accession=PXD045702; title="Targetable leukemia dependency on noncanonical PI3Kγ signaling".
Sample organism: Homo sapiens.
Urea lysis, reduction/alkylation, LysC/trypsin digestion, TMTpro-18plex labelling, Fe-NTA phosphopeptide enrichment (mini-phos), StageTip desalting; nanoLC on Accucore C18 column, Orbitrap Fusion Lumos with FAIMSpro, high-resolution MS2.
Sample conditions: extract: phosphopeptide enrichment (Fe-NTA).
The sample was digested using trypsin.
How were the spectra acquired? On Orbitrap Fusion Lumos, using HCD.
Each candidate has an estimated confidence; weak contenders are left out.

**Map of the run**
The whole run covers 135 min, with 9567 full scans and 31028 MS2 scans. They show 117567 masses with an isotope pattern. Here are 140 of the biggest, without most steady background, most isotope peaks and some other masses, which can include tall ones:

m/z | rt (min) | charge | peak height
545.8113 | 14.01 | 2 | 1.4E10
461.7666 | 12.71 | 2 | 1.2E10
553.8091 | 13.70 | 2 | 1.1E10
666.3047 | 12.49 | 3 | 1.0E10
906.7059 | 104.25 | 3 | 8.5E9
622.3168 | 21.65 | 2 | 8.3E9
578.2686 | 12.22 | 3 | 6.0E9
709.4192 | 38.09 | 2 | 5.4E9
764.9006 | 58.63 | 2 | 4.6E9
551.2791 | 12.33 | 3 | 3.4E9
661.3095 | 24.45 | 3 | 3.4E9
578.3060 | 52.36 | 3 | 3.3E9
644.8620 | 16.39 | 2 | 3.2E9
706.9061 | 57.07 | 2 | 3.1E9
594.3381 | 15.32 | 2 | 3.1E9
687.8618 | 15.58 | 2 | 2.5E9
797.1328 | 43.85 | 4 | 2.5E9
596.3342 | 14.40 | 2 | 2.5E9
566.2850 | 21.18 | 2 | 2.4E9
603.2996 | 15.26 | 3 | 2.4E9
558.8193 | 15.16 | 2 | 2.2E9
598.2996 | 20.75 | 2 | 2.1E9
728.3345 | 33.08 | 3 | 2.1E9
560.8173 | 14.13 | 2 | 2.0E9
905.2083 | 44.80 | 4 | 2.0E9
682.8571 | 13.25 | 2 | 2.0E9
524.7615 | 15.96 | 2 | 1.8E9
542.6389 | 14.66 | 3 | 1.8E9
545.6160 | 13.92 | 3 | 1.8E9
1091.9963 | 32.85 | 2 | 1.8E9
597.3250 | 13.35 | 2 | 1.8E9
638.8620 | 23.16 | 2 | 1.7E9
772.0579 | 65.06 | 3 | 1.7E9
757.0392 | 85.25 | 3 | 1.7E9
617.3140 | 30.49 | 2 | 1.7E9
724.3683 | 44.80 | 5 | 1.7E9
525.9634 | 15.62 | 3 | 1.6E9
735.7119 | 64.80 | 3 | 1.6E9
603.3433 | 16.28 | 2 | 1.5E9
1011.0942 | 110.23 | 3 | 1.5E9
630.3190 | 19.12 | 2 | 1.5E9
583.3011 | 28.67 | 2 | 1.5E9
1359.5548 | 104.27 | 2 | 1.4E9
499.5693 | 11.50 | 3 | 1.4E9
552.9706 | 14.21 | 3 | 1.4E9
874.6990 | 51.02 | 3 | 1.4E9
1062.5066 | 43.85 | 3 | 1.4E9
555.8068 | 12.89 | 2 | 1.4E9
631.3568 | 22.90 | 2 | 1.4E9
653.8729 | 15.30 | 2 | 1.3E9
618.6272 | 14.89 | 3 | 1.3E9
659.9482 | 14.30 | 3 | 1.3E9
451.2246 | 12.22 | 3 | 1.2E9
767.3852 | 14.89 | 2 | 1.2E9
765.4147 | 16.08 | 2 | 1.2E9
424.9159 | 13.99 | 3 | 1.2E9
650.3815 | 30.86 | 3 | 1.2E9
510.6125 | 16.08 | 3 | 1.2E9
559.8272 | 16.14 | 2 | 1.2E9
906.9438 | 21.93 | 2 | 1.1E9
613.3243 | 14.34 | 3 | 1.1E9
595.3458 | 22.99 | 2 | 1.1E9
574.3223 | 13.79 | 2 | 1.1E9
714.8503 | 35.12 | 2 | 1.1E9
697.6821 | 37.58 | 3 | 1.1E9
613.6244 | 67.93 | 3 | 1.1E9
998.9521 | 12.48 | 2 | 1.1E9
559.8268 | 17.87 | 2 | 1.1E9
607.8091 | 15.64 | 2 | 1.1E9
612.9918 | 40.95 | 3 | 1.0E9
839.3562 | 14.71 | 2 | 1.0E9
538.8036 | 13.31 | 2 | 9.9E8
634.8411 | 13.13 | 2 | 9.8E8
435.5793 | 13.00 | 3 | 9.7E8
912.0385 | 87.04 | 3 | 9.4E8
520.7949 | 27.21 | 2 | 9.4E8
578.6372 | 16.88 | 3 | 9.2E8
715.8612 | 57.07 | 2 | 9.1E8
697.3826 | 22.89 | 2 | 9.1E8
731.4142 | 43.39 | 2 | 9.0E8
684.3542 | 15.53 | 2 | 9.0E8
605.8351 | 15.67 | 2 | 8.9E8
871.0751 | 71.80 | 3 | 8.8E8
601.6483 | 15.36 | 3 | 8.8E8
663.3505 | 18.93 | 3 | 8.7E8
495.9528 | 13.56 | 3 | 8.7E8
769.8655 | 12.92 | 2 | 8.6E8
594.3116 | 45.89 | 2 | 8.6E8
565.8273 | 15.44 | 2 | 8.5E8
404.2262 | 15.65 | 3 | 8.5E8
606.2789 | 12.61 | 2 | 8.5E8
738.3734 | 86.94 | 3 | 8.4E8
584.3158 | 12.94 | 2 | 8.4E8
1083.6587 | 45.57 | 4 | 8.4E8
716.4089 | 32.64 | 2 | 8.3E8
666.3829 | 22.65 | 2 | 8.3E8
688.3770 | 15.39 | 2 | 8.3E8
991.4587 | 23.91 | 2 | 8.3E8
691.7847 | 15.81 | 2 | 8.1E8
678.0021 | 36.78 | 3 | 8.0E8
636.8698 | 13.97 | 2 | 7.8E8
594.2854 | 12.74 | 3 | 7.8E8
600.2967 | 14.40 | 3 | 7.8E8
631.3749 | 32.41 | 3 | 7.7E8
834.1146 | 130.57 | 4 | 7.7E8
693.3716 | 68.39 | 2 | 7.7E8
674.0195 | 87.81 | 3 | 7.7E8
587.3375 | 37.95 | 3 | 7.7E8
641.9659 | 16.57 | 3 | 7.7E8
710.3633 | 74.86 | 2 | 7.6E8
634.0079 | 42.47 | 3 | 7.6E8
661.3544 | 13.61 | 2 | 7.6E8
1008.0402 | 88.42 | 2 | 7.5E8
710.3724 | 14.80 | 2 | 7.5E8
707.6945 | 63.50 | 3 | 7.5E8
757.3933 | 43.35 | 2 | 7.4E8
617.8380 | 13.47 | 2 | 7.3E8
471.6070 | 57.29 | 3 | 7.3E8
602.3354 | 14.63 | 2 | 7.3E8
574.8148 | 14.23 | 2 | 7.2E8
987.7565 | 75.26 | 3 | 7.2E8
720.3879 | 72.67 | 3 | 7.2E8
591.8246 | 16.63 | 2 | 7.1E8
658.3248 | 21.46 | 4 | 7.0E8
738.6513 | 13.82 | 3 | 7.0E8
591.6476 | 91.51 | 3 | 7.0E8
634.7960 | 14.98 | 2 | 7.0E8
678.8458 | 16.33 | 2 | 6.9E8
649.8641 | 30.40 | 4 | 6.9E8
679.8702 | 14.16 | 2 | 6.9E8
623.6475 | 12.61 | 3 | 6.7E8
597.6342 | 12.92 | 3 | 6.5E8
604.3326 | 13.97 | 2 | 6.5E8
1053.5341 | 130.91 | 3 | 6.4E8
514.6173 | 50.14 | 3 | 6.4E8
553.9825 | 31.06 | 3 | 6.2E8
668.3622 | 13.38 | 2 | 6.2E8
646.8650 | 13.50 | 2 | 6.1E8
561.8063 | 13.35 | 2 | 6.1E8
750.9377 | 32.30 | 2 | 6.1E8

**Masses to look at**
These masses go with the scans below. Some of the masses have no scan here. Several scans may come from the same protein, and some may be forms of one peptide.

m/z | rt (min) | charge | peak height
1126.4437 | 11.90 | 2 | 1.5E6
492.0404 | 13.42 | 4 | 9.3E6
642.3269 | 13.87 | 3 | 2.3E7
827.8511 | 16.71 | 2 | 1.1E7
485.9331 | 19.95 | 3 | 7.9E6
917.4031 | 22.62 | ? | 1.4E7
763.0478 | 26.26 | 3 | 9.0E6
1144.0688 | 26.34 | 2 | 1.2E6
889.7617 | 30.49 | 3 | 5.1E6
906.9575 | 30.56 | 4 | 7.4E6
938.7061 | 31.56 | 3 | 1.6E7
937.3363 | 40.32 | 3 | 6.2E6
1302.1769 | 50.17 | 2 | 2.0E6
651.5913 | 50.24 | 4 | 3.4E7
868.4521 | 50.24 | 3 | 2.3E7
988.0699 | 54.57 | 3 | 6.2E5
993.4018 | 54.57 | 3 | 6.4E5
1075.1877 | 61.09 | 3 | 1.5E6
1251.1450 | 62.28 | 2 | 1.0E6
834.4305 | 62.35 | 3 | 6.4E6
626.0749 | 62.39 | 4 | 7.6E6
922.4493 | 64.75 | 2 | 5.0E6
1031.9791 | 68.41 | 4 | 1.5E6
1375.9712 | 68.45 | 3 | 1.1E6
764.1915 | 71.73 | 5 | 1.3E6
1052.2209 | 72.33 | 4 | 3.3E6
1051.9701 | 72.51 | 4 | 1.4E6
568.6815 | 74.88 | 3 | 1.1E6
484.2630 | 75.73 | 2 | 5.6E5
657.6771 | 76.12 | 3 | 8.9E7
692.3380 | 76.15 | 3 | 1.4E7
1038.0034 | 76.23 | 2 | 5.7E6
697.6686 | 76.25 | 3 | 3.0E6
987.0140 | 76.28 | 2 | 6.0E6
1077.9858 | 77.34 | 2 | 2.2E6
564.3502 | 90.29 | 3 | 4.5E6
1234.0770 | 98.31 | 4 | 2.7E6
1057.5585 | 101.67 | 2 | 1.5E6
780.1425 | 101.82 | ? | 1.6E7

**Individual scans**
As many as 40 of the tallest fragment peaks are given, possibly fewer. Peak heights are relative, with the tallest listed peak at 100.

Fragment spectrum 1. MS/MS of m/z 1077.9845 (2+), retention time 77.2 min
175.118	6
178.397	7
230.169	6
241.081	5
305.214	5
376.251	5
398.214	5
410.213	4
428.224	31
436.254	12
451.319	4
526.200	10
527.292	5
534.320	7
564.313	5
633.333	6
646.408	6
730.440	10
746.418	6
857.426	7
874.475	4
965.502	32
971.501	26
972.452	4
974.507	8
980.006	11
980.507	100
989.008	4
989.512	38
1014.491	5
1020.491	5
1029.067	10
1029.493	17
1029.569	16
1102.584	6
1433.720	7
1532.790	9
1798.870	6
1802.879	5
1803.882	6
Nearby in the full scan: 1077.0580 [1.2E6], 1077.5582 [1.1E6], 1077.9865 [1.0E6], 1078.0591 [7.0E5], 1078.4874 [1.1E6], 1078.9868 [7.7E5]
Ion assignments: y1 at 175.118, intact tag at 305.214, y4-H3PO4 at 428.224, b1 at 436.254, y4 at 526.200, y5-H3PO4 at 527.292, b2 at 564.313, b3-H3PO4 at 633.333, b4-H3PO4 at 746.418, y8-H3PO4 at 857.426, b5-H3PO4 at 874.475, b5 at 972.452, b7-H3PO4 at 1102.584
Peptide call: [+304.2071]-MQS[+79.9663]LQLDC[+57.0215]VAVPSS[+79.9663]R
Match confidence: about even, 55%
Alternative assignments: [+304.2071]-MQS[+79.9663]LQLDC[+57.0215]VAVPS[+79.9663]SR, about even, 45%
The peaks do not settle the modification site.
Protein: Receptor-interacting serine/threonine-protein kinase 1 (RIPK1, Q13546)

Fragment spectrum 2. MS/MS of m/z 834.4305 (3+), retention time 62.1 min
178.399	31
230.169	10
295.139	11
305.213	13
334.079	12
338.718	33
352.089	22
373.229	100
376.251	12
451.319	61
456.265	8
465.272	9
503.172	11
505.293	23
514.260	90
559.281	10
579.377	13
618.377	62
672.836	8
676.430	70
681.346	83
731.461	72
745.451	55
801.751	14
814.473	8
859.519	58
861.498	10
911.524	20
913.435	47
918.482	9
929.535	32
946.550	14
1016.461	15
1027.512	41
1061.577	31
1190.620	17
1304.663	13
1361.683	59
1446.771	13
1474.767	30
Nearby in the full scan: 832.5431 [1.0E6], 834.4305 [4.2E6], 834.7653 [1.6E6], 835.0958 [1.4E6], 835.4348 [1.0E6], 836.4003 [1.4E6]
Ion assignments: intact tag at 305.213, int(PSS[+79.9663]-H2O) at 334.079, y3 2+ at 338.718, int(PSS[+79.9663]) at 352.089, y4-H3PO4 2+ at 373.229, b1 at 376.251, y1 at 451.319, y6-H3PO4 2+ at 465.272, b2 at 505.293, y6 2+ at 514.260, y2 at 579.377, b3 at 618.377, y3 at 676.430, b4 at 731.461, y4-H3PO4 at 745.451, b5 at 859.519, y5-NH3 at 913.435, b6 at 946.550, y6 at 1027.512, b7 at 1061.577, b8 at 1190.620, b9 at 1304.663, b10 at 1361.683, a11 at 1446.771, b11 at 1474.767
Peptide call: [+304.2071]-AELLQSDENGIPSS[+79.9663]PQK[+304.2071]
Match confidence: almost certain, 98%
Protein: Equilibrative nucleoside transporter 2 (SLC29A2, Q14542)

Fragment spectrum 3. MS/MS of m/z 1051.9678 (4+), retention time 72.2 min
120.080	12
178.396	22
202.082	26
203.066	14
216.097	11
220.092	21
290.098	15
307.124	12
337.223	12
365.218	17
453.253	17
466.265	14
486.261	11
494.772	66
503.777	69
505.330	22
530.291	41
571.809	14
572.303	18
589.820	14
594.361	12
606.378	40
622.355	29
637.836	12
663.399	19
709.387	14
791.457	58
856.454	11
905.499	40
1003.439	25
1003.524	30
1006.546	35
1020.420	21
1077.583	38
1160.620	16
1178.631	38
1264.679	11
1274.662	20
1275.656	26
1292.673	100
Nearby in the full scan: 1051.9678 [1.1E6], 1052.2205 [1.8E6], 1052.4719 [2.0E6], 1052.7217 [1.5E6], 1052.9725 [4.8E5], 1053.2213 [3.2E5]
Ion assignments: imm(F) at 120.080, y2-H2O at 202.082, y2-NH3 at 203.066, int(NT) at 216.097, y2 at 220.092, y3-NH3 at 290.098, y3 at 307.124, int(PPGL) at 365.218, int(PPGLT) at 466.265, b2 at 505.330, b3 at 606.378, b4 at 663.399, b5 at 791.457, b6 at 905.499, b7 at 1006.546, y10 at 1020.420, b8 at 1077.583, b9-H2O at 1160.620, b9 at 1178.631, a10 at 1264.679, b10-H2O at 1274.662, b10-NH3 at 1275.656, b10 at 1292.673
Peptide call: [+304.2071]-SLTGQNTATNPPGLTGVSFSSSSSSSSSSS[+79.9663]PSNENATSNS
Match confidence: less likely, 25%
Alternative assignments: [+304.2071]-SLTGQNTATNPPGLTGVSFSSSSSSSSSS[+79.9663]SPSNENATSNS, less likely, 5%; [+304.2071]-SLTGQNTATNPPGLTGVSFSSSSSSSSS[+79.9663]SSPSNENATSNS, less likely, 5%; [+304.2071]-SLTGQNTATNPPGLTGVSFSSSSSSSS[+79.9663]SSSPSNENATSNS, less likely, 5%
The peaks do not settle the modification site.
Protein: E3 ubiquitin-protein ligase RNF126 (RNF126, Q9BV68), if the peptide is right

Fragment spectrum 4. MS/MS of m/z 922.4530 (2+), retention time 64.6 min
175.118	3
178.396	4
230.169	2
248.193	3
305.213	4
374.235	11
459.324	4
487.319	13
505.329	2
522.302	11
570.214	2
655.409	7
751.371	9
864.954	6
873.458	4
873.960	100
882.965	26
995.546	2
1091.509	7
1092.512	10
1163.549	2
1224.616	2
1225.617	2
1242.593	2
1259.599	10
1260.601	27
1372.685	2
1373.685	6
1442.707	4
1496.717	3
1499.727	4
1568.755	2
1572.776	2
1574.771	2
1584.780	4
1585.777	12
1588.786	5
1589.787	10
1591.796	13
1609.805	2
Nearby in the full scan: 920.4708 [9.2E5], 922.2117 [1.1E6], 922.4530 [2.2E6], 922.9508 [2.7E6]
Ion assignments: y1 at 175.118, intact tag at 305.213, b2-H3PO4 at 487.319, y4 at 522.302, int(PQDND) at 570.214, b4-H3PO4 at 655.409, y6 at 751.371, prec-H3PO4 2+ at 873.458, b7-H3PO4 at 995.546, y9 at 1091.509, y9 iso1 at 1092.512, b9-H3PO4 at 1224.616, b9-H3PO4 iso1 at 1225.617, y11 at 1259.599, y12 at 1372.685
Peptide call: [+304.2071]-S[+79.9663]LPAPQDNDFLSR
Match confidence: almost certain, 99%
Protein: Receptor-interacting serine/threonine-protein kinase 2 (RIPK2, O43353)

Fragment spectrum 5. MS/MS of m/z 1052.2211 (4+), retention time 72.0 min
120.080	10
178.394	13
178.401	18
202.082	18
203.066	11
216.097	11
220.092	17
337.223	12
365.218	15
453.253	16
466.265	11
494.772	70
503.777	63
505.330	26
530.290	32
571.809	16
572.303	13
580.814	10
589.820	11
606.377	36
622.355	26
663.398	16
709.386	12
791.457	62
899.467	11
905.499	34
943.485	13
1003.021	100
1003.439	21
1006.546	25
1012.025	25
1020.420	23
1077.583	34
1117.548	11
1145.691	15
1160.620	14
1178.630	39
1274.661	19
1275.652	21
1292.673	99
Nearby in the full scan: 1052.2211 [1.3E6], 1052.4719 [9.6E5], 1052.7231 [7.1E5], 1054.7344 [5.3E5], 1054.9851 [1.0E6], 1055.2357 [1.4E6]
Ion assignments: imm(F) at 120.080, y2-H2O at 202.082, y2-NH3 at 203.066, int(NT) at 216.097, y2 at 220.092, int(PPGL) at 365.218, int(PPGLT) at 466.265, b2 at 505.330, b3 at 606.377, b4 at 663.398, b5 at 791.457, b6 at 905.499, b7 at 1006.546, y10 at 1020.420, b8 at 1077.583, b9-H2O at 1160.620, b9 at 1178.630, b10-H2O at 1274.661, b10-NH3 at 1275.652, b10 at 1292.673
Peptide call: [+304.2071]-SLTGQNTATNPPGLTGVSFSSSSSSSSSSS[+79.9663]PSNENATSNS selected as M+1
Match confidence: less likely, 25%
Alternative assignments: [+304.2071]-SLTGQNTATNPPGLTGVSFSSSSSSSSS[+79.9663]SSPSNENATSNS selected as M+1, less likely, 5%; [+304.2071]-SLTGQNTATNPPGLTGVSFSSSSSSSSSS[+79.9663]SPSNENATSNS selected as M+1, less likely, 5%; [+304.2071]-SLTGQNTATNPPGLTGVSFSSSSSSSS[+79.9663]SSSPSNENATSNS selected as M+1, less likely, 5%
The peaks do not settle the modification site.
Protein: E3 ubiquitin-protein ligase RNF126 (RNF126, Q9BV68), if the peptide is right

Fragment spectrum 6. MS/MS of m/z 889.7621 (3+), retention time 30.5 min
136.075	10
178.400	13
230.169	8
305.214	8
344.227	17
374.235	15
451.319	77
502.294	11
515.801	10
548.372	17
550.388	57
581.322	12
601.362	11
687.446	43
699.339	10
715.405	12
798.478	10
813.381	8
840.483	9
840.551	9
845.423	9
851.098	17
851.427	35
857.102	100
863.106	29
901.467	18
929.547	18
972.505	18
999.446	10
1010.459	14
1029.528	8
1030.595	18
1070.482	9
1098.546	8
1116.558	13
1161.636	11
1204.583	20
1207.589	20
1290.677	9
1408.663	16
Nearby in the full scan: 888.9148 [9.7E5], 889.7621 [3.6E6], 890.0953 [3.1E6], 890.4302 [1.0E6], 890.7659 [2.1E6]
Ion assignments: imm(Y) at 136.075, intact tag at 305.214, y3 2+ at 344.227, y1 at 451.319, b2-H3PO4 at 502.294, y6 2+ at 515.801, y2 at 550.388, y7 2+ at 581.322, b3-H3PO4 at 601.362, y3 at 687.446, b3 at 699.339, b4-H3PO4 at 715.405, y4-NH3 at 798.478, b4 at 813.381, prec-H3PO4 3+ at 857.102, b6-H3PO4 at 901.467, y5 at 929.547, b7-H3PO4 at 972.505, b6 at 999.446, b16-H3PO4 2+ at 1010.459, b8-H3PO4 at 1029.528, y6 at 1030.595, b7 at 1070.482, y17 2+ at 1098.546, b9-H3PO4 at 1116.558, y7 at 1161.636, y8 at 1290.677, b11-H3PO4 at 1408.663
Peptide call: [+304.2071]-S[+79.9663]QVNGEAGSYEMTNQHVK[+304.2071]
Match confidence: almost certain, 99%
Protein: CTD small phosphatase-like protein 2 (CTDSPL2, Q05D32)

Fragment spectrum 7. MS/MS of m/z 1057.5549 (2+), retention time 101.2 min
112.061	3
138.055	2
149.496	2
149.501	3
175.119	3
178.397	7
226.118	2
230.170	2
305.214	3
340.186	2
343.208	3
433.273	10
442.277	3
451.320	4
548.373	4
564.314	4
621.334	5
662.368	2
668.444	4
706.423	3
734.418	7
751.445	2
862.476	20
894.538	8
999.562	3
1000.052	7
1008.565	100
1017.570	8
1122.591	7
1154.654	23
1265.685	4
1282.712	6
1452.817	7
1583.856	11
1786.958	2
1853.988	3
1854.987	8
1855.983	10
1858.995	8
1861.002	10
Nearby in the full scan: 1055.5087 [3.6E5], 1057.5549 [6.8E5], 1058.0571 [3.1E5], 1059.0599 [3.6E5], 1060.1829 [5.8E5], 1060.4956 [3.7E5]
Ion assignments: y1 at 175.119, int(QP) at 226.118, intact tag at 305.214, int(PEI) at 340.186, y3-H3PO4 at 343.208, b1 at 433.273, y4-H3PO4 at 442.277, b2 at 564.314, b3 at 621.334, y6-H3PO4 at 668.444, a4 at 706.423, b4 at 734.418, b5 at 862.476, y8-H3PO4 at 894.538, prec-H3PO4 2+ at 1008.565, b7 at 1122.591, y10-H3PO4 at 1154.654, y11-H3PO4 at 1282.712, y13-H3PO4 at 1452.817, y14-H3PO4 at 1583.856
Peptide call: [+304.2071]-QMGLQPYPEILVVS[+79.9663]R
Match confidence: almost certain, 99%
Protein: Receptor-interacting serine/threonine-protein kinase 2 (RIPK2, O43353)

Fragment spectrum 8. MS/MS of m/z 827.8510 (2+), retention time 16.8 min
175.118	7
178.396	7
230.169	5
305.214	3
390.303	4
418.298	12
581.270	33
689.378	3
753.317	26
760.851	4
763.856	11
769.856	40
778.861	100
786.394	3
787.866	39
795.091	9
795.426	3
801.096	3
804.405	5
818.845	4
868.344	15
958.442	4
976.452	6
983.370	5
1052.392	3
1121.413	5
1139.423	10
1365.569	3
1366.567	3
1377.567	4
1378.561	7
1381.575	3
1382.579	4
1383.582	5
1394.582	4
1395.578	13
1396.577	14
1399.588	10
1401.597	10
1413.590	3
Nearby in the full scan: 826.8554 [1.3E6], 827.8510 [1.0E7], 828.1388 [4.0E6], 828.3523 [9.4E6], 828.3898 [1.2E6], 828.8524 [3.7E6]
Ion assignments: y1 at 175.118, intact tag at 305.214, a1 at 390.303, b1 at 418.298, y5 at 581.270, b4-H3PO4 at 689.378, y7 at 753.317, prec-H3PO4 2+ at 778.861, b5-H3PO4 at 804.405, prec-H2O 2+ at 818.845, y8 at 868.344, b7-H3PO4 at 976.452, y9 at 983.370, y10-H3PO4 at 1052.392, y11-H3PO4 at 1139.423
Peptide call: [+304.2071]-LSS[+79.9663]DDGDSSTMR
Match confidence: more likely than not, 80%
Alternative assignments: [+304.2071]-LS[+79.9663]SDDGDSSTMR, less likely, 15%
The peaks do not settle the modification site.
Protein: Nipped-B-like protein (NIPBL, Q6KC79)

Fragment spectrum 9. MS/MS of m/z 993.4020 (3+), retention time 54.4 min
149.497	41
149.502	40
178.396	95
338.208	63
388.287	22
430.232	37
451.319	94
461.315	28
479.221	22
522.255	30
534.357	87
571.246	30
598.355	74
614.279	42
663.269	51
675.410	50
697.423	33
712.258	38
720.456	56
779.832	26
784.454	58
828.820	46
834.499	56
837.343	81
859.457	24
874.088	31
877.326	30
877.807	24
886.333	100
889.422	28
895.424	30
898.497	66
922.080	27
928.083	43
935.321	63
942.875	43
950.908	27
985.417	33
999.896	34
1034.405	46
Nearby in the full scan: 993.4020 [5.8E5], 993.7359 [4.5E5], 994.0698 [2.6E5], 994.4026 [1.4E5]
Ion assignments: b3 2+ at 338.208, b5-H3PO4 2+ at 430.232, y1 at 451.319, b1 at 461.315, b5 2+ at 479.221, y2-CH4SO at 534.357, b7-H3PO4 2+ at 571.246, y2 at 598.355, b3 at 675.410, y3 at 697.423, b9-H3PO4 2+ at 712.258, y4-CH4SO at 720.456, y4 at 784.454, y5-CH4SO at 834.499, b5-H3PO4 at 859.457, b12-H3PO4 2+ at 877.807, y5 at 898.497, b13-H3PO4 2+ at 935.321
Peptide call: [+304.2071]-RVDS[+79.9663]DS[+79.9663]DS[+79.9663]DSEDDINSVM[+15.9949]K[+304.2071]
Match confidence: highly likely, 90%
Protein: Nipped-B-like protein (NIPBL, Q6KC79)

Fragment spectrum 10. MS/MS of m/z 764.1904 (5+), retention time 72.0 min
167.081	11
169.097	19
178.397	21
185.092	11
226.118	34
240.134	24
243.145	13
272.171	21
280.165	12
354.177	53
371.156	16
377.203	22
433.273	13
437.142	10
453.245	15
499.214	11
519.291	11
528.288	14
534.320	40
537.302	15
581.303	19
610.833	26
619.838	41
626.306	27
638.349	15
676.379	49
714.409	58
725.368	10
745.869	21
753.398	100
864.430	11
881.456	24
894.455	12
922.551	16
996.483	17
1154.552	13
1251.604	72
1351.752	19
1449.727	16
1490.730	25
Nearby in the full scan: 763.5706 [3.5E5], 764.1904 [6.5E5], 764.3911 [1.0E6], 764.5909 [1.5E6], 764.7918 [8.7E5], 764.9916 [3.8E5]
Ion assignments: int(PS-H2O) at 167.081, int(PA) at 169.097, int(PS) at 185.092, int(PQ) at 226.118, int(PAA) at 240.134, y2 at 272.171, int(PQQ) at 354.177, int(PSAD) at 371.156, y6 2+ at 377.203, b1 at 433.273, int(PQQV) at 453.245, int(PSADQ) at 499.214, y4 at 528.288, b2 at 534.320, int(PSLPAA) at 537.302, int(PQQVQ) at 581.303, y11 2+ at 626.306, int(PPTTQL) at 638.349, b4-H3PO4 at 714.409, y14 2+ at 745.869, y6 at 753.398, y7-NH3 at 864.430, y7 at 881.456, y17 2+ at 894.455, y8 at 996.483, y10 at 1154.552, y11 at 1251.604, b10-H3PO4 at 1351.752, b10 at 1449.727, y14 at 1490.730
Peptide call: [+304.2071]-QTPT[+79.9663]PPTTQLPQQVQPSLPAAPSADQPQQQPR
Match confidence: highly likely, 85%
Protein: Histone acetyltransferase p300 (EP300, Q09472)

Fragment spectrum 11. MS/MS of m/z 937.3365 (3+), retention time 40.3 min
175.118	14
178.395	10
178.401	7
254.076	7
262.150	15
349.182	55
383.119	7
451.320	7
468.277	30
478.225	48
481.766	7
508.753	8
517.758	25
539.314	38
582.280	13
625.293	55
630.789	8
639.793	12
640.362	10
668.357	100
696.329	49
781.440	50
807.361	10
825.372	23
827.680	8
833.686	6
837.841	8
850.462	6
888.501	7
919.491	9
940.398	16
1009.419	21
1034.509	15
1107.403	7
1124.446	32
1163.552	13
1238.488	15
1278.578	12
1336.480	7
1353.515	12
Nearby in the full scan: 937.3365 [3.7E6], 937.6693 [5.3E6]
Ion assignments: y1 at 175.118, y2 at 262.150, y3 at 349.182, b1 at 468.277, y4 at 478.225, b2 at 539.314, y5 at 625.293, a3 at 640.362, b3 at 668.357, y6 at 696.329, b4 at 781.440, y7-H2O at 807.361, y7 at 825.372, b5-H3PO4 at 850.462, y8 at 940.398, y9-H3PO4 at 1009.419, y9 at 1107.403, y10-H3PO4 at 1124.446, y11-H3PO4 at 1238.488, y12-H3PO4 at 1353.515
Peptide call: [+304.2071]-YAEIS[+79.9663]S[+79.9663]DEDNDS[+79.9663]DEAFESSR
Match confidence: highly likely, 95%
Protein: Nipped-B-like protein (NIPBL, Q6KC79)

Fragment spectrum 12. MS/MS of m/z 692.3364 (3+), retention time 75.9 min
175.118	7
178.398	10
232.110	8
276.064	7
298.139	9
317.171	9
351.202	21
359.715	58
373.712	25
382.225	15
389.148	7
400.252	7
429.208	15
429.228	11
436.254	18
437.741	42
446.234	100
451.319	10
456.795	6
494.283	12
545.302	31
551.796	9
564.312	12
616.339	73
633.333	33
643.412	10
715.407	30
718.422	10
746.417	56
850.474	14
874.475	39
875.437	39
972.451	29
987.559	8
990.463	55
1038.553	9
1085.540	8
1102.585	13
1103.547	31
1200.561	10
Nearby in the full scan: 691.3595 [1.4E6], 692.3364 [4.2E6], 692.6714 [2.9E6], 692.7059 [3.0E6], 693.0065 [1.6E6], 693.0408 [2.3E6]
Ion assignments: y1 at 175.118, int(DC[+57.0215]) at 276.064, int(LDC[+57.0215]) at 389.148, y4-NH3 at 429.208, b1 at 436.254, y4 at 446.234, y5 at 545.302, b2 at 564.312, y6 at 616.339, b3-H3PO4 at 633.333, y7 at 715.407, b4-H3PO4 at 746.417, b5-H3PO4 at 874.475, y8 at 875.437, b5 at 972.451, b6-H3PO4 at 987.559, y9 at 990.463, b6 at 1085.540, b7-H3PO4 at 1102.585, y10 at 1103.547, b7 at 1200.561
Peptide call: [+304.2071]-MQS[+79.9663]LQLDC[+57.0215]VAVPSSR
Match confidence: almost certain, 99%
Protein: Receptor-interacting serine/threonine-protein kinase 1 (RIPK1, Q13546)

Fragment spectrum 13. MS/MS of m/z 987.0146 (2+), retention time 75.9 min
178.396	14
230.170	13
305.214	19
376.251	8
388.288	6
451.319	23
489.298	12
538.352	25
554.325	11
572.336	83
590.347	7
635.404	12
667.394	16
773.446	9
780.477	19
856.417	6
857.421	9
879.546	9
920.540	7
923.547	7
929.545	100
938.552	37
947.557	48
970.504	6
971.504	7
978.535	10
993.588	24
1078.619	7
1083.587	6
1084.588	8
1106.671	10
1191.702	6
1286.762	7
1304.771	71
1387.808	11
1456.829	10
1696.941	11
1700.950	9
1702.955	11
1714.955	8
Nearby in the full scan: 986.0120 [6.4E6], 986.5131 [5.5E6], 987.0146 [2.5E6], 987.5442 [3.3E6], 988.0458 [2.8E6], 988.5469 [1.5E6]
Ion assignments: intact tag at 305.214, b1 at 376.251, y1 at 451.319, y2 at 538.352, y3 at 635.404, b5 at 856.417, b5 iso1 at 857.421
Peptide call: [+304.2071]-AAMYDIISS[+79.9663]PSK[+304.2071] selected as M+2
Match confidence: about even, 45%
Alternative assignments: [+304.2071]-AAMYDIIS[+79.9663]SPSK[+304.2071] selected as M+2, less likely, 25%
The peaks do not settle the modification site.
Protein: Nipped-B-like protein (NIPBL, Q6KC79), if the peptide is right

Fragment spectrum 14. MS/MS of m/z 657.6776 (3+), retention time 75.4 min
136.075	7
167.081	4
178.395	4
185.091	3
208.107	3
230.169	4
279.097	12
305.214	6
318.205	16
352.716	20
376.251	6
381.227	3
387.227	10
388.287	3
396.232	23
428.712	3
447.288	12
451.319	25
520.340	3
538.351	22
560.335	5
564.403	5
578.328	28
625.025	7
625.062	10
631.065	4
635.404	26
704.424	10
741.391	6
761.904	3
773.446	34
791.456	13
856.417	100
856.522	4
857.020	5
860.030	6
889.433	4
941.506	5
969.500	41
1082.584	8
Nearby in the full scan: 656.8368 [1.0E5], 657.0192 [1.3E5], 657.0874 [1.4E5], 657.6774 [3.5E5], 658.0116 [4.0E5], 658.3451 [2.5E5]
Ion assignments: imm(Y) at 136.075, int(PS-H2O) at 167.081, int(PS) at 185.091, int(YD) at 279.097, intact tag at 305.214, y3 2+ at 318.205, y4-H3PO4 2+ at 352.716, b1 at 376.251, y5-H3PO4 2+ at 396.232, b2 at 447.288, y1 at 451.319, y2-H2O at 520.340, y2 at 538.351, b3 at 578.328, y3 at 635.404, y4-H3PO4 at 704.424, b4 at 741.391, y5-H3PO4 at 791.456, b5 at 856.417, y5 at 889.433, a6 at 941.506, b6 at 969.500, b7 at 1082.584
Peptide call: [+304.2071]-AAMYDIISS[+79.9663]PSK[+304.2071]
Match confidence: almost certain, 99%
Protein: Nipped-B-like protein (NIPBL, Q6KC79)

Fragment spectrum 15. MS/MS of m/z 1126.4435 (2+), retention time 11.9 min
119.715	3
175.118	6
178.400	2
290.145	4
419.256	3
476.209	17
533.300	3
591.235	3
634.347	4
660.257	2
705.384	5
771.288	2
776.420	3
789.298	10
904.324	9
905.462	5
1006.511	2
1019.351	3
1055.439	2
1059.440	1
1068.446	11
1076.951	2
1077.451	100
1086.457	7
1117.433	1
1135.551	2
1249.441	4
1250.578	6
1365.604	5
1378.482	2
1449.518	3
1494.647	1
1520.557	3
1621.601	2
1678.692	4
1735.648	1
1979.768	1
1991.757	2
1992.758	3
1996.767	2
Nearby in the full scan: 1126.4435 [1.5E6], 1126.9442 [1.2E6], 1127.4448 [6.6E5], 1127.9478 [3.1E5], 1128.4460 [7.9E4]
Ion assignments: y1 at 175.118, y2 at 290.145, b1 at 419.256, y4 at 476.209, b2 at 533.300, y5 at 591.235, b3 at 634.347, y6-H3PO4 at 660.257, b4 at 705.384, b5 at 776.420, y7-H3PO4 at 789.298, y8-H3PO4 at 904.324, b6 at 905.462, b7 at 1006.511, y9-H3PO4 at 1019.351, prec-H3PO4 2+ at 1077.451, prec-H2O 2+ at 1117.433, b8 at 1135.551, y11-H3PO4 at 1249.441, b9 at 1250.578, b10 at 1365.604, y12-H3PO4 at 1378.482, y13-H3PO4 at 1449.518, b11 at 1494.647, y14-H3PO4 at 1520.557, y15-H3PO4 at 1621.601, b13-H3PO4 at 1678.692, y16-H3PO4 at 1735.648, b16-H3PO4 at 1979.768
Peptide call: [+304.2071]-NNTAAETEDDES[+79.9663]DGEDR
Match confidence: almost certain, 99%
Protein: Nipped-B-like protein (NIPBL, Q6KC79)

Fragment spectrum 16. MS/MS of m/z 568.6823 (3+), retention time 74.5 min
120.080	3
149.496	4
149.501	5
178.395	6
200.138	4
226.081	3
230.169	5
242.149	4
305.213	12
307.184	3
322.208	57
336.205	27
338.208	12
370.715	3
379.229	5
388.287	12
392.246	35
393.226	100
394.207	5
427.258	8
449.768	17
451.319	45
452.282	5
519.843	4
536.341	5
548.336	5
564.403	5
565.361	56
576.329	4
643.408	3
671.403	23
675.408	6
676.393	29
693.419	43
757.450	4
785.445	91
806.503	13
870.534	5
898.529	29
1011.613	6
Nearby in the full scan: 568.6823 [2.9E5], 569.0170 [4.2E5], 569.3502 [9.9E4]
Ion assignments: int(LQ) at 242.149, intact tag at 305.213, b1 at 392.246, int(PS[-18.0106]LN) at 394.207, y1 at 451.319, y2-NH3 at 548.336, y2 at 565.361, a4 at 643.408, b4 at 671.403, y3-H2O at 675.408, y3-NH3 at 676.393, y3 at 693.419, a5 at 757.450, b5 at 785.445, y4 at 806.503, a6 at 870.534, b6 at 898.529, b7 at 1011.613
Peptide call: [+304.2071]-SPS[-18.0106]LNLLQNK[+304.2071]
Match confidence: about even, 60%
Protein: Receptor-interacting serine/threonine-protein kinase 2 (RIPK2, O43353), if the peptide is right

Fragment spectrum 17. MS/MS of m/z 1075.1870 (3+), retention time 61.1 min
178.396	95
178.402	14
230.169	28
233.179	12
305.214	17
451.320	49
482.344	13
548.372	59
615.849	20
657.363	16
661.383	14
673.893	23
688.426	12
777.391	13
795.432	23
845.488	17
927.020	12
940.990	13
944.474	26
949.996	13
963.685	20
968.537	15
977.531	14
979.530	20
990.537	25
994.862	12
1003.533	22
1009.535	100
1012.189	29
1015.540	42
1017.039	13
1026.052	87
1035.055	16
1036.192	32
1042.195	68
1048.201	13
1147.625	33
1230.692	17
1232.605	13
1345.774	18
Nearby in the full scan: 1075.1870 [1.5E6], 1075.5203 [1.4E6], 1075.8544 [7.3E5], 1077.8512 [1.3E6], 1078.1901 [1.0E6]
Ion assignments: intact tag at 305.214, y1 at 451.320, y2 at 548.372, b9-H3PO4 2+ at 615.849, y4-H2O at 688.426, b11 2+ at 777.391, b5 at 795.432, y7 at 979.530, y9 at 1147.625, b9-H3PO4 at 1230.692
Peptide call: [+304.2071]-NAASFPLRS[+79.9663]PQPVC[+57.0215]S[+79.9663]PAGSEGTPK[+304.2071]
Match confidence: more likely than not, 70%
Alternative assignments: [+304.2071]-NAASFPLRS[+79.9663]PQPVC[+57.0215]SPAGSEGT[+79.9663]PK[+304.2071], less likely, 15%
The peaks do not settle the modification site.
Protein: Nipped-B-like protein (NIPBL, Q6KC79)

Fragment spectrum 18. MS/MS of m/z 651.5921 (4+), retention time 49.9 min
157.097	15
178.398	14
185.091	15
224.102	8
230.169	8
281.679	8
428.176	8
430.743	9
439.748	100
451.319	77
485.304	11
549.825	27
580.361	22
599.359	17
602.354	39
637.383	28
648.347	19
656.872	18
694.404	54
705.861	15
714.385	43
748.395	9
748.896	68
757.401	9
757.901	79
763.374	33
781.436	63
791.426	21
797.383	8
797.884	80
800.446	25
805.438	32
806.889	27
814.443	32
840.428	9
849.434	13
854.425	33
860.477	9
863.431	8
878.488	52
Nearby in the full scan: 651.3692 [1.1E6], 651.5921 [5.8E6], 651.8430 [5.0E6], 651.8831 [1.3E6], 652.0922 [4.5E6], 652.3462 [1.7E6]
Ion assignments: int(PS-CO) at 157.097, int(PS) at 185.091, y2-H2O 2+ at 281.679, int(PSGGE) at 428.176, y6-H2O 2+ at 430.743, y6 2+ at 439.748, y1 at 451.319, b3-H3PO4 2+ at 485.304, b4-H3PO4 2+ at 549.825, y2 at 580.361, b5-H3PO4 2+ at 599.359, y3 at 637.383, b5 2+ at 648.347, b6-H3PO4 2+ at 656.872, y4 at 694.404, b6 2+ at 705.861, b7-H3PO4 2+ at 714.385, b8-H3PO4 2+ at 757.901, b7 2+ at 763.374, y5 at 781.436, b8-H2O 2+ at 797.884, b8 2+ at 806.889, b9-H3PO4 2+ at 814.443, b9-H2O 2+ at 854.425, y6-H2O at 860.477, b9 2+ at 863.431, y6 at 878.488
Peptide call: [+304.2071]-K[+304.2071]YS[+79.9663]EVDDSLPSGGEK[+304.2071]
Match confidence: almost certain, 99%
Protein: CTD small phosphatase-like protein 2 (CTDSPL2, Q05D32)

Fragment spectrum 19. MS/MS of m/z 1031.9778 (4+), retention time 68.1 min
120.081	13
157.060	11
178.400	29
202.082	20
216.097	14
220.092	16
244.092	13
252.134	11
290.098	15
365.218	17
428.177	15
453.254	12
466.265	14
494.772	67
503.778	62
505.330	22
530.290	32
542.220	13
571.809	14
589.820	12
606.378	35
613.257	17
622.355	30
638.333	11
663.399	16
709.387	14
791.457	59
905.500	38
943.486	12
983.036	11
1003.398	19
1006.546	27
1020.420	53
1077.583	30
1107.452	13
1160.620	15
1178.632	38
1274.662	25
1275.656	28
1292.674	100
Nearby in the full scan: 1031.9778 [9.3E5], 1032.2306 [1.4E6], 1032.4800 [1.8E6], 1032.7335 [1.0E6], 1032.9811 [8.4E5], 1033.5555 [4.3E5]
Ion assignments: imm(F) at 120.081, y2-H2O at 202.082, int(NT) at 216.097, y2 at 220.092, int(NE) at 244.092, int(PPG) at 252.134, y3-NH3 at 290.098, int(PPGL) at 365.218, int(PSNE) at 428.177, int(PPGLT) at 466.265, b2 at 505.330, int(PSNEN) at 542.220, b3 at 606.378, int(PSNENA) at 613.257, b4 at 663.399, b5 at 791.457, b6 at 905.500, y10-NH3 at 1003.398, b7 at 1006.546, y10 at 1020.420, b8 at 1077.583, y11 at 1107.452, b9-H2O at 1160.620, b9 at 1178.632, b10-H2O at 1274.662, b10-NH3 at 1275.656, b10 at 1292.674
Peptide call: [+304.2071]-SLTGQNTATNPPGLTGVSFSSSSSSSSSSSPSNENATSNS
Match confidence: highly likely, 90%
Protein: E3 ubiquitin-protein ligase RNF126 (RNF126, Q9BV68)

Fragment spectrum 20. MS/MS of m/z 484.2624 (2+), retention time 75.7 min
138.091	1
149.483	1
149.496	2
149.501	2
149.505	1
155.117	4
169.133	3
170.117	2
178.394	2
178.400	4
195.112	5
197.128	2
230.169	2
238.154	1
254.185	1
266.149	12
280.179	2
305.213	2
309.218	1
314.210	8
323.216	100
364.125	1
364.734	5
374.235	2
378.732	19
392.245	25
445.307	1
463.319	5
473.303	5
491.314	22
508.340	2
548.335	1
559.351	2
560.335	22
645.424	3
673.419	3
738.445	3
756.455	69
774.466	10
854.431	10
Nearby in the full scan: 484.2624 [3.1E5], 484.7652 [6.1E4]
Ion assignments: none
Peptide call: no reliable match

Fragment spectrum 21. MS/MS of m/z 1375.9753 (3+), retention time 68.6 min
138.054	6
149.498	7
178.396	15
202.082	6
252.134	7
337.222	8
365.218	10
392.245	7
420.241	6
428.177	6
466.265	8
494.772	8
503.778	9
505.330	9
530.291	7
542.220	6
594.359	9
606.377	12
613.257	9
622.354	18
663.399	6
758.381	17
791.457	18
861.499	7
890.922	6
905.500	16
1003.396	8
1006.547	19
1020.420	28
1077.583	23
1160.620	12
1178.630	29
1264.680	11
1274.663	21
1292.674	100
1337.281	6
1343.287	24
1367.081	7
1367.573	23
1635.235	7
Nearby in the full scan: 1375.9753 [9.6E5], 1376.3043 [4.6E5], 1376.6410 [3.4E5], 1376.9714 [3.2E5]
Ion assignments: y2-H2O at 202.082, int(PPG) at 252.134, int(PPGL) at 365.218, b1 at 392.245, int(PSNE) at 428.177, int(PPGLT) at 466.265, b2 at 505.330, int(PSNEN) at 542.220, b3 at 606.377, int(PSNENA) at 613.257, b4 at 663.399, b5 at 791.457, b6 at 905.500, y10-NH3 at 1003.396, b7 at 1006.547, y10 at 1020.420, b8 at 1077.583, b9-H2O at 1160.620, b9 at 1178.630, a10 at 1264.680, b10-H2O at 1274.663, b10 at 1292.674
Peptide call: [+304.2071]-SLTGQNTATNPPGLTGVSFSSSSSSSSSSSPSNENATSNS selected as M+1
Match confidence: highly likely, 90%
Protein: E3 ubiquitin-protein ligase RNF126 (RNF126, Q9BV68)

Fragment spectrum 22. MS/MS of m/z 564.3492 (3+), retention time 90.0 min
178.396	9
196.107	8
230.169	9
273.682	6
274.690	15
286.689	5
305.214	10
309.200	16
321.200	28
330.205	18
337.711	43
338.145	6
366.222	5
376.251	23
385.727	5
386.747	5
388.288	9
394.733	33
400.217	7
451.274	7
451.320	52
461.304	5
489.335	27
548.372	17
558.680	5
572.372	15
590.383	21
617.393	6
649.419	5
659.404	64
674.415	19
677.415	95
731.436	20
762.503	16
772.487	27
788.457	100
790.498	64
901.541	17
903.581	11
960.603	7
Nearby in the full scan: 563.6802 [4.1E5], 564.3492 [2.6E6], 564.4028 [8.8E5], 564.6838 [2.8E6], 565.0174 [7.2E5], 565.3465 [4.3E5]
Ion assignments: y2 2+ at 274.690, intact tag at 305.214, y3 2+ at 309.200, y4 2+ at 337.711, y5 2+ at 366.222, b1 at 376.251, y6-H2O 2+ at 385.727, y6 2+ at 394.733, y7 2+ at 451.274, y1 at 451.320, b2 at 489.335, y2 at 548.372, b3-H2O at 572.372, b3 at 590.383, y3 at 617.393, a4 at 649.419, b4-H2O at 659.404, y4 at 674.415, b4 at 677.415, y5 at 731.436, a5 at 762.503, b5-H2O at 772.487, y6 at 788.457, b5 at 790.498, y7 at 901.541, b6 at 903.581, b7 at 960.603
Peptide call: [+304.2071]-AITSLLGGGS[-18.0106]PK[+304.2071]
Match confidence: highly likely, 90%
Protein: Nipped-B-like protein (NIPBL, Q6KC79)

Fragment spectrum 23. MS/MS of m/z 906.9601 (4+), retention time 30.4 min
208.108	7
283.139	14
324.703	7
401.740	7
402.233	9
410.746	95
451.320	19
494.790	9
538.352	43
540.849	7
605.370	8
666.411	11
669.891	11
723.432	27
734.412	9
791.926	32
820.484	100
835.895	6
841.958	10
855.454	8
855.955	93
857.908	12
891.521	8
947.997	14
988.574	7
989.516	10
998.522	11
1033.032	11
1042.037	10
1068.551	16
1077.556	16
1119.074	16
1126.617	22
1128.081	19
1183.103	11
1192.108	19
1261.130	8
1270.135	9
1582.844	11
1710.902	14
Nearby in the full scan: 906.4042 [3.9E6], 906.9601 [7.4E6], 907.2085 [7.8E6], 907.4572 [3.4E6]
Ion assignments: int(PGQ) at 283.139, y3-H2O 2+ at 324.703, y5-H2O 2+ at 401.740, y5-NH3 2+ at 402.233, y5 2+ at 410.746, y1 at 451.320, y7 2+ at 494.790, y2 at 538.352, b4 2+ at 540.849, b5 2+ at 605.370, y3 at 666.411, b6 2+ at 669.891, y4 at 723.432, b7 2+ at 734.412, b8 2+ at 791.926, y5 at 820.484, b9 2+ at 855.955, y6 at 891.521, b11 2+ at 947.997, y7 at 988.574, b12-H2O 2+ at 989.516, b12 2+ at 998.522, b13-H2O 2+ at 1033.032, b13 2+ at 1042.037, b14-H2O 2+ at 1068.551, b14 2+ at 1077.556, b15-H2O 2+ at 1119.074, b15 2+ at 1128.081, b16-H2O 2+ at 1183.103, b16 2+ at 1192.108, b18-H3PO4 2+ at 1270.135, b8 at 1582.844, b9 at 1710.902
Peptide call: [+304.2071]-TEIK[+304.2071]EEEDQPSTSATQSS[+79.9663]PAPGQSK[+304.2071]
Match confidence: more likely than not, 65%
Alternative assignments: [+304.2071]-TEIK[+304.2071]EEEDQPSTSATQS[+79.9663]SPAPGQSK[+304.2071], less likely, 15%; [+304.2071]-TEIK[+304.2071]EEEDQPSTS[+79.9663]ATQSSPAPGQSK[+304.2071], less likely, 5%
The peaks do not settle the modification site.
Protein: Histone acetyltransferase p300 (EP300, Q09472)

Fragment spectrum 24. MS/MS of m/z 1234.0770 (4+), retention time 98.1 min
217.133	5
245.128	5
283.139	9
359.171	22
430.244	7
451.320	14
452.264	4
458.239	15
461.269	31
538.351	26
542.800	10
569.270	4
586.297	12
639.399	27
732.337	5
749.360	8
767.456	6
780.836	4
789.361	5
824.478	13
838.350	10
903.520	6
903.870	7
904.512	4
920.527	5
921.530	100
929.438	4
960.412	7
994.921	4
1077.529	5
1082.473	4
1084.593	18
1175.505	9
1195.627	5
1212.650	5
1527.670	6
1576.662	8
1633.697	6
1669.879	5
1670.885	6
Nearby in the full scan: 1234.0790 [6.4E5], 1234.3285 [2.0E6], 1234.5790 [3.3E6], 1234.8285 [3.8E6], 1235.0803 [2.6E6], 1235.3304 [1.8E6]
Ion assignments: int(PF-CO) at 217.133, int(PF) at 245.128, int(PGQ) at 283.139, int(PFN) at 359.171, y1 at 451.320, y6-H2O 2+ at 452.264, int(PFNV) at 458.239, y6 2+ at 461.269, y2 at 538.351, y7 2+ at 542.800, int(PFNVQ) at 586.297, y3 at 639.399, int(PFNVQY) at 749.360, y4 at 767.456, b10 2+ at 780.836, b11-H3PO4 2+ at 789.361, y5 at 824.478, b11 2+ at 838.350, y6-H2O at 903.520, b12 2+ at 903.870, y6-NH3 at 904.512, y6 at 921.530, b5 at 929.438, b13 2+ at 960.412, b14-H2O 2+ at 994.921, b7-H3PO4 at 1077.529, y7 at 1084.593, b7 at 1175.505, y8-NH3 at 1195.627, y8 at 1212.650, y12 at 1669.879, y12 iso1 at 1670.885
Peptide call: [+304.2071]-VRSS[+79.9663]DMDQQEDMISGVENSNVSENDIPFNVQYPGQTSK[+304.2071]
Match confidence: about even, 45%
Alternative assignments: [+304.2071]-VRS[+79.9663]SDMDQQEDMISGVENSNVSENDIPFNVQYPGQTSK[+304.2071], about even, 40%
The peaks do not settle the modification site.
Protein: Nipped-B-like protein (NIPBL, Q6KC79)

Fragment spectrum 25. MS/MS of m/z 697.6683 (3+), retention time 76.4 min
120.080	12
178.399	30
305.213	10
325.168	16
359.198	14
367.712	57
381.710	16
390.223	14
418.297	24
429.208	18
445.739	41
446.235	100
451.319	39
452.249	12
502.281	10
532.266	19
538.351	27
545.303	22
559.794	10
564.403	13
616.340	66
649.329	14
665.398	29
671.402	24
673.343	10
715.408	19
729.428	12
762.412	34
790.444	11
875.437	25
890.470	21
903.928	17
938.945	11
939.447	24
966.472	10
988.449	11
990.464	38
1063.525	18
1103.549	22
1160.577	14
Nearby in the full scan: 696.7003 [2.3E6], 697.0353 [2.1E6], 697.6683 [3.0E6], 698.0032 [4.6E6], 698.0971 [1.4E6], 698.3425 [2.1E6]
Compared with scan 12, this peptide measures about 16.00 Da heavier. Shared peaks include scan 12's y4, y5, y6, y7, y8, y9 and y10. Shifted by that mass: scan 12's b1 to 452.249, b5 to 988.449.
Ion assignments: intact tag at 305.213, y4-NH3 at 429.208, y4 at 446.235, b1 at 452.249, y5 at 545.303, y6 at 616.340, b3-H3PO4 at 649.329, y7 at 715.408, b4-H3PO4 at 762.412, y8 at 875.437, b5-H3PO4 at 890.470, b5 at 988.449, y9 at 990.464, y10 at 1103.549
Peptide call: [+304.2071]-M[+15.9949]QS[+79.9663]LQLDC[+57.0215]VAVPSSR
Match confidence: almost certain, 99%
Protein: Receptor-interacting serine/threonine-protein kinase 1 (RIPK1, Q13546)

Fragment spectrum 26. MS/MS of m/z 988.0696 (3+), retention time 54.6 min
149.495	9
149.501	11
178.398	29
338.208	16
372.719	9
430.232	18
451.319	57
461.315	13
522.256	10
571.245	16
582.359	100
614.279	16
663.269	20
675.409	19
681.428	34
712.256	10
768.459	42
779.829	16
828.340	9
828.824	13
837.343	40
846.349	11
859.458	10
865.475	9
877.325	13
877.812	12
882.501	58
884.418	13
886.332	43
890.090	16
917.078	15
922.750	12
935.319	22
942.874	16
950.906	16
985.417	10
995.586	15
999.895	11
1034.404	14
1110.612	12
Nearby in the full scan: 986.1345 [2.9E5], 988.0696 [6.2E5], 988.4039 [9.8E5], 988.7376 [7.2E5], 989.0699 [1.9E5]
Relative to scan 9, the neutral mass is about 16.00 Da lighter. The peaks in common include scan 9's b1, b3, b3 2+ and y1. Shifted by that mass: that scan's y2 to 582.359, y3 to 681.428, y4 to 768.459, y5 to 882.501.
Ion assignments: b3 2+ at 338.208, b4-H3PO4 2+ at 372.719, b5-H3PO4 2+ at 430.232, y1 at 451.319, b1 at 461.315, b7-H3PO4 2+ at 571.245, y2 at 582.359, b3 at 675.409, y3 at 681.428, b9-H3PO4 2+ at 712.256, y4 at 768.459, b5-H3PO4 at 859.458, y5-NH3 at 865.475, b12-H3PO4 2+ at 877.812, y5 at 882.501, b13-H3PO4 2+ at 935.319, y6 at 995.586, y7 at 1110.612
Peptide call: [+304.2071]-RVDS[+79.9663]DS[+79.9663]DS[+79.9663]DSEDDINSVMK[+304.2071]
Match confidence: highly likely, 90%
Alternative assignments: [+304.2071]-RVDS[+79.9663]DS[+79.9663]DSDS[+79.9663]EDDINSVMK[+304.2071], less likely, 5%
The peaks do not settle the modification site.
Protein: Nipped-B-like protein (NIPBL, Q6KC79)

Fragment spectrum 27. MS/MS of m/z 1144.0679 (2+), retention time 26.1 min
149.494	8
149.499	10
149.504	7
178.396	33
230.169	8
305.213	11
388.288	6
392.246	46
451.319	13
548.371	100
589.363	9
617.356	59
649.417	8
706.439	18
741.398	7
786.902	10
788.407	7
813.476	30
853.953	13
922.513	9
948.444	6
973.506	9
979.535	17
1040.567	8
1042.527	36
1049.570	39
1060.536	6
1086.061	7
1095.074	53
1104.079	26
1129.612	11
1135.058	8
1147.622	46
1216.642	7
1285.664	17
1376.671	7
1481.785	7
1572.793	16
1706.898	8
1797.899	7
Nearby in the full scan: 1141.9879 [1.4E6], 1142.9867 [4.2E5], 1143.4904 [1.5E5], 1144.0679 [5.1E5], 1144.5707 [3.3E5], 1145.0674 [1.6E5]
Ion assignments: intact tag at 305.213, b1 at 392.246, y1 at 451.319, y2 at 548.371, a3 at 589.363, b3 at 617.356, y3 at 649.417, y4 at 706.439, y13-H3PO4 2+ at 786.902, b5 at 813.476, y6 at 922.513, y15 2+ at 948.444, b6 at 973.506, y7 at 979.535, b7-H3PO4 at 1042.527, prec-H3PO4 2+ at 1095.074, y9-H2O at 1129.612, prec-H2O 2+ at 1135.058, y9 at 1147.622, y10-H3PO4 at 1216.642, y11-H3PO4 at 1376.671, y13-H3PO4 at 1572.793, y15-H3PO4 at 1797.899
Peptide call: [+304.2071]-SPQPVC[+57.0215]S[+79.9663]PAGSEGTPK[+304.2071]
Match confidence: almost certain, 99%
Protein: Nipped-B-like protein (NIPBL, Q6KC79)

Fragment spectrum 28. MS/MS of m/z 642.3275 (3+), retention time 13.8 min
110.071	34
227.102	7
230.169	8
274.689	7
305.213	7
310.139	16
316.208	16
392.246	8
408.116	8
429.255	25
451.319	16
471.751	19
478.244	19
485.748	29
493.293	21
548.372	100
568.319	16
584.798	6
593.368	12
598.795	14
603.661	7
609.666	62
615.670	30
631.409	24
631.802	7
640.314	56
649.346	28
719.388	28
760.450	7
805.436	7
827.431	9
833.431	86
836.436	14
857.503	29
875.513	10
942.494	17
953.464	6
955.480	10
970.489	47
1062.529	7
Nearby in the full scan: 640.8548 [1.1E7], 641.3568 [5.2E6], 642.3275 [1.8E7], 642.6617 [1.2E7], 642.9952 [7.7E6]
Ion assignments: imm(H) at 110.071, int(PE) at 227.102, y2 2+ at 274.689, intact tag at 305.213, y3-H3PO4 2+ at 316.208, b1 at 392.246, int(PET[+79.9663]) at 408.116, y5-H3PO4 2+ at 429.255, y1 at 451.319, y5 2+ at 478.244, b6 2+ at 485.748, b2 at 493.293, y2 at 548.372, b8 2+ at 598.795, prec-H3PO4 3+ at 609.666, y3-H3PO4 at 631.409, b9-H3PO4 2+ at 640.314, b4 at 719.388, y4-H3PO4 at 760.450, a5 at 805.436, b5 at 833.431, y5-H3PO4 at 857.503, a6 at 942.494, b6-NH3 at 953.464, y5 at 955.480, b6 at 970.489
Peptide call: [+304.2071]-STPENHPET[+79.9663]PK[+304.2071]
Match confidence: almost certain, 99%
Protein: Nipped-B-like protein (NIPBL, Q6KC79)

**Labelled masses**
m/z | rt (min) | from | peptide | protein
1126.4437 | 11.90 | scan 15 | [+304.2071]-NNTAAETEDDES[+79.9663]DGEDR | NIPBL
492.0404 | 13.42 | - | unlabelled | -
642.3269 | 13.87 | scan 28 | [+304.2071]-STPENHPET[+79.9663]PK[+304.2071] | NIPBL
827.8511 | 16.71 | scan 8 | [+304.2071]-LSS[+79.9663]DDGDSSTMR (site uncertain) | NIPBL
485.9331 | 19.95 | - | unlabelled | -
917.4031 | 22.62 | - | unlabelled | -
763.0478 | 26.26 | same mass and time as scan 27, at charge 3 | [+304.2071]-SPQPVC[+57.0215]S[+79.9663]PAGSEGTPK[+304.2071] | NIPBL
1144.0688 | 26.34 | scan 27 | [+304.2071]-SPQPVC[+57.0215]S[+79.9663]PAGSEGTPK[+304.2071] | NIPBL
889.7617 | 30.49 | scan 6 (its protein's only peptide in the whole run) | [+304.2071]-S[+79.9663]QVNGEAGSYEMTNQHVK[+304.2071] | CTDSPL2 (rests on one peptide)
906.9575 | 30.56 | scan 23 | [+304.2071]-TEIK[+304.2071]EEEDQPSTSATQSS[+79.9663]PAPGQSK[+304.2071] (site uncertain) | EP300
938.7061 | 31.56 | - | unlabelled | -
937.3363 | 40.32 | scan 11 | [+304.2071]-YAEIS[+79.9663]S[+79.9663]DEDNDS[+79.9663]DEAFESSR | NIPBL
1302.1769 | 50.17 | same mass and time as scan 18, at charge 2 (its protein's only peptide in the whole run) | [+304.2071]-K[+304.2071]YS[+79.9663]EVDDSLPSGGEK[+304.2071] | CTDSPL2 (rests on one peptide)
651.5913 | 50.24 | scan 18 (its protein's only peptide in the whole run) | [+304.2071]-K[+304.2071]YS[+79.9663]EVDDSLPSGGEK[+304.2071] | CTDSPL2 (rests on one peptide)
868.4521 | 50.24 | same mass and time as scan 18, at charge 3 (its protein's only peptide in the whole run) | [+304.2071]-K[+304.2071]YS[+79.9663]EVDDSLPSGGEK[+304.2071] | CTDSPL2 (rests on one peptide)
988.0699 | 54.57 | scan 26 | [+304.2071]-RVDS[+79.9663]DS[+79.9663]DS[+79.9663]DSEDDINSVMK[+304.2071] (site uncertain) | NIPBL
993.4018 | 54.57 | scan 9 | [+304.2071]-RVDS[+79.9663]DS[+79.9663]DS[+79.9663]DSEDDINSVM[+15.9949]K[+304.2071] | NIPBL
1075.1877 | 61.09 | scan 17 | [+304.2071]-NAASFPLRS[+79.9663]PQPVC[+57.0215]S[+79.9663]PAGSEGTPK[+304.2071] (site uncertain) | NIPBL
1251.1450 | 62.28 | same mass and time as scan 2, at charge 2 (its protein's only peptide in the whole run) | [+304.2071]-AELLQSDENGIPSS[+79.9663]PQK[+304.2071] | SLC29A2 (rests on one peptide)
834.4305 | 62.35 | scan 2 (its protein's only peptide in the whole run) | [+304.2071]-AELLQSDENGIPSS[+79.9663]PQK[+304.2071] | SLC29A2 (rests on one peptide)
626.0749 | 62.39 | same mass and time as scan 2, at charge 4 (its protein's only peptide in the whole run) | [+304.2071]-AELLQSDENGIPSS[+79.9663]PQK[+304.2071] | SLC29A2 (rests on one peptide)
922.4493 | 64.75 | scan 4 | [+304.2071]-S[+79.9663]LPAPQDNDFLSR | RIPK2
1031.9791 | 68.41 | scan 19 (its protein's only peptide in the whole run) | [+304.2071]-SLTGQNTATNPPGLTGVSFSSSSSSSSSSSPSNENATSNS | RNF126 (rests on one peptide)
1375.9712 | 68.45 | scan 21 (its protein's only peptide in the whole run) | [+304.2071]-SLTGQNTATNPPGLTGVSFSSSSSSSSSSSPSNENATSNS selected as M+1 | RNF126 (rests on one peptide)
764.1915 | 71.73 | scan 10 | [+304.2071]-QTPT[+79.9663]PPTTQLPQQVQPSLPAAPSADQPQQQPR | EP300
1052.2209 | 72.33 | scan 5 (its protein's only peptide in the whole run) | [+304.2071]-SLTGQNTATNPPGLTGVSFSSSSSSSSSSS[+79.9663]PSNENATSNS selected as M+1 (only a guess) | RNF126, if the peptide is right (rests on one peptide)
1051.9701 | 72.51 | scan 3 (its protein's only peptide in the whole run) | [+304.2071]-SLTGQNTATNPPGLTGVSFSSSSSSSSSSS[+79.9663]PSNENATSNS (only a guess) | RNF126, if the peptide is right (rests on one peptide)
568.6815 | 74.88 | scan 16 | [+304.2071]-SPS[-18.0106]LNLLQNK[+304.2071] (uncertain) | RIPK2, if the peptide is right
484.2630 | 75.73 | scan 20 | unlabelled | -
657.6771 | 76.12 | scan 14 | [+304.2071]-AAMYDIISS[+79.9663]PSK[+304.2071] | NIPBL
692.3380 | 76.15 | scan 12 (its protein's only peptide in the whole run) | [+304.2071]-MQS[+79.9663]LQLDC[+57.0215]VAVPSSR | RIPK1 (rests on one peptide)
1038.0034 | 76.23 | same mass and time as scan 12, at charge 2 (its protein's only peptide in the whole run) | [+304.2071]-MQS[+79.9663]LQLDC[+57.0215]VAVPSSR | RIPK1 (rests on one peptide)
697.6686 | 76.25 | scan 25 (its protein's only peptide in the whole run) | [+304.2071]-M[+15.9949]QS[+79.9663]LQLDC[+57.0215]VAVPSSR | RIPK1 (rests on one peptide)
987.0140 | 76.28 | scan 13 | [+304.2071]-AAMYDIISS[+79.9663]PSK[+304.2071] selected as M+2 (only a guess) | NIPBL, if the peptide is right
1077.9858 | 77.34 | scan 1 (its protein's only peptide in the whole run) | [+304.2071]-MQS[+79.9663]LQLDC[+57.0215]VAVPSS[+79.9663]R (site uncertain) | RIPK1 (rests on one peptide)
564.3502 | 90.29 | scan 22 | [+304.2071]-AITSLLGGGS[-18.0106]PK[+304.2071] | NIPBL
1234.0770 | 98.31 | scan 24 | [+304.2071]-VRSS[+79.9663]DMDQQEDMISGVENSNVSENDIPFNVQYPGQTSK[+304.2071] (site uncertain) | NIPBL
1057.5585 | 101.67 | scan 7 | [+304.2071]-QMGLQPYPEILVVS[+79.9663]R | RIPK2
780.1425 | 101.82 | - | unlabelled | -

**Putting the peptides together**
- Scans 4 and 7: 2 peptides of Receptor-interacting serine/threonine-protein kinase 2 (RIPK2, O43353). These scans cover residues 363-375 and 514-528 of its 540 residues. Scan 16 may belong here too.
- Scans 6 and 18: 2 peptides of CTD small phosphatase-like protein 2 (CTDSPL2, Q05D32). These scans cover residues 26-40 and 104-121 of its 466 residues.
- Scans 8, 9, 11, 14, 15, 17, 22, 24, 26, 27 and 28: 10 peptides of Nipped-B-like protein (NIPBL, Q6KC79). These scans cover residues 254-289, 342-353, 365-402, 591-601, 1085-1104, 2506-2524 and 2649-2677 of its 2804 residues. Scan 13 may belong here too.
- Scans 10 and 23: 2 peptides of Histone acetyltransferase p300 (EP300, Q09472). These scans cover residues 884-915 and 1021-1045 of its 2414 residues.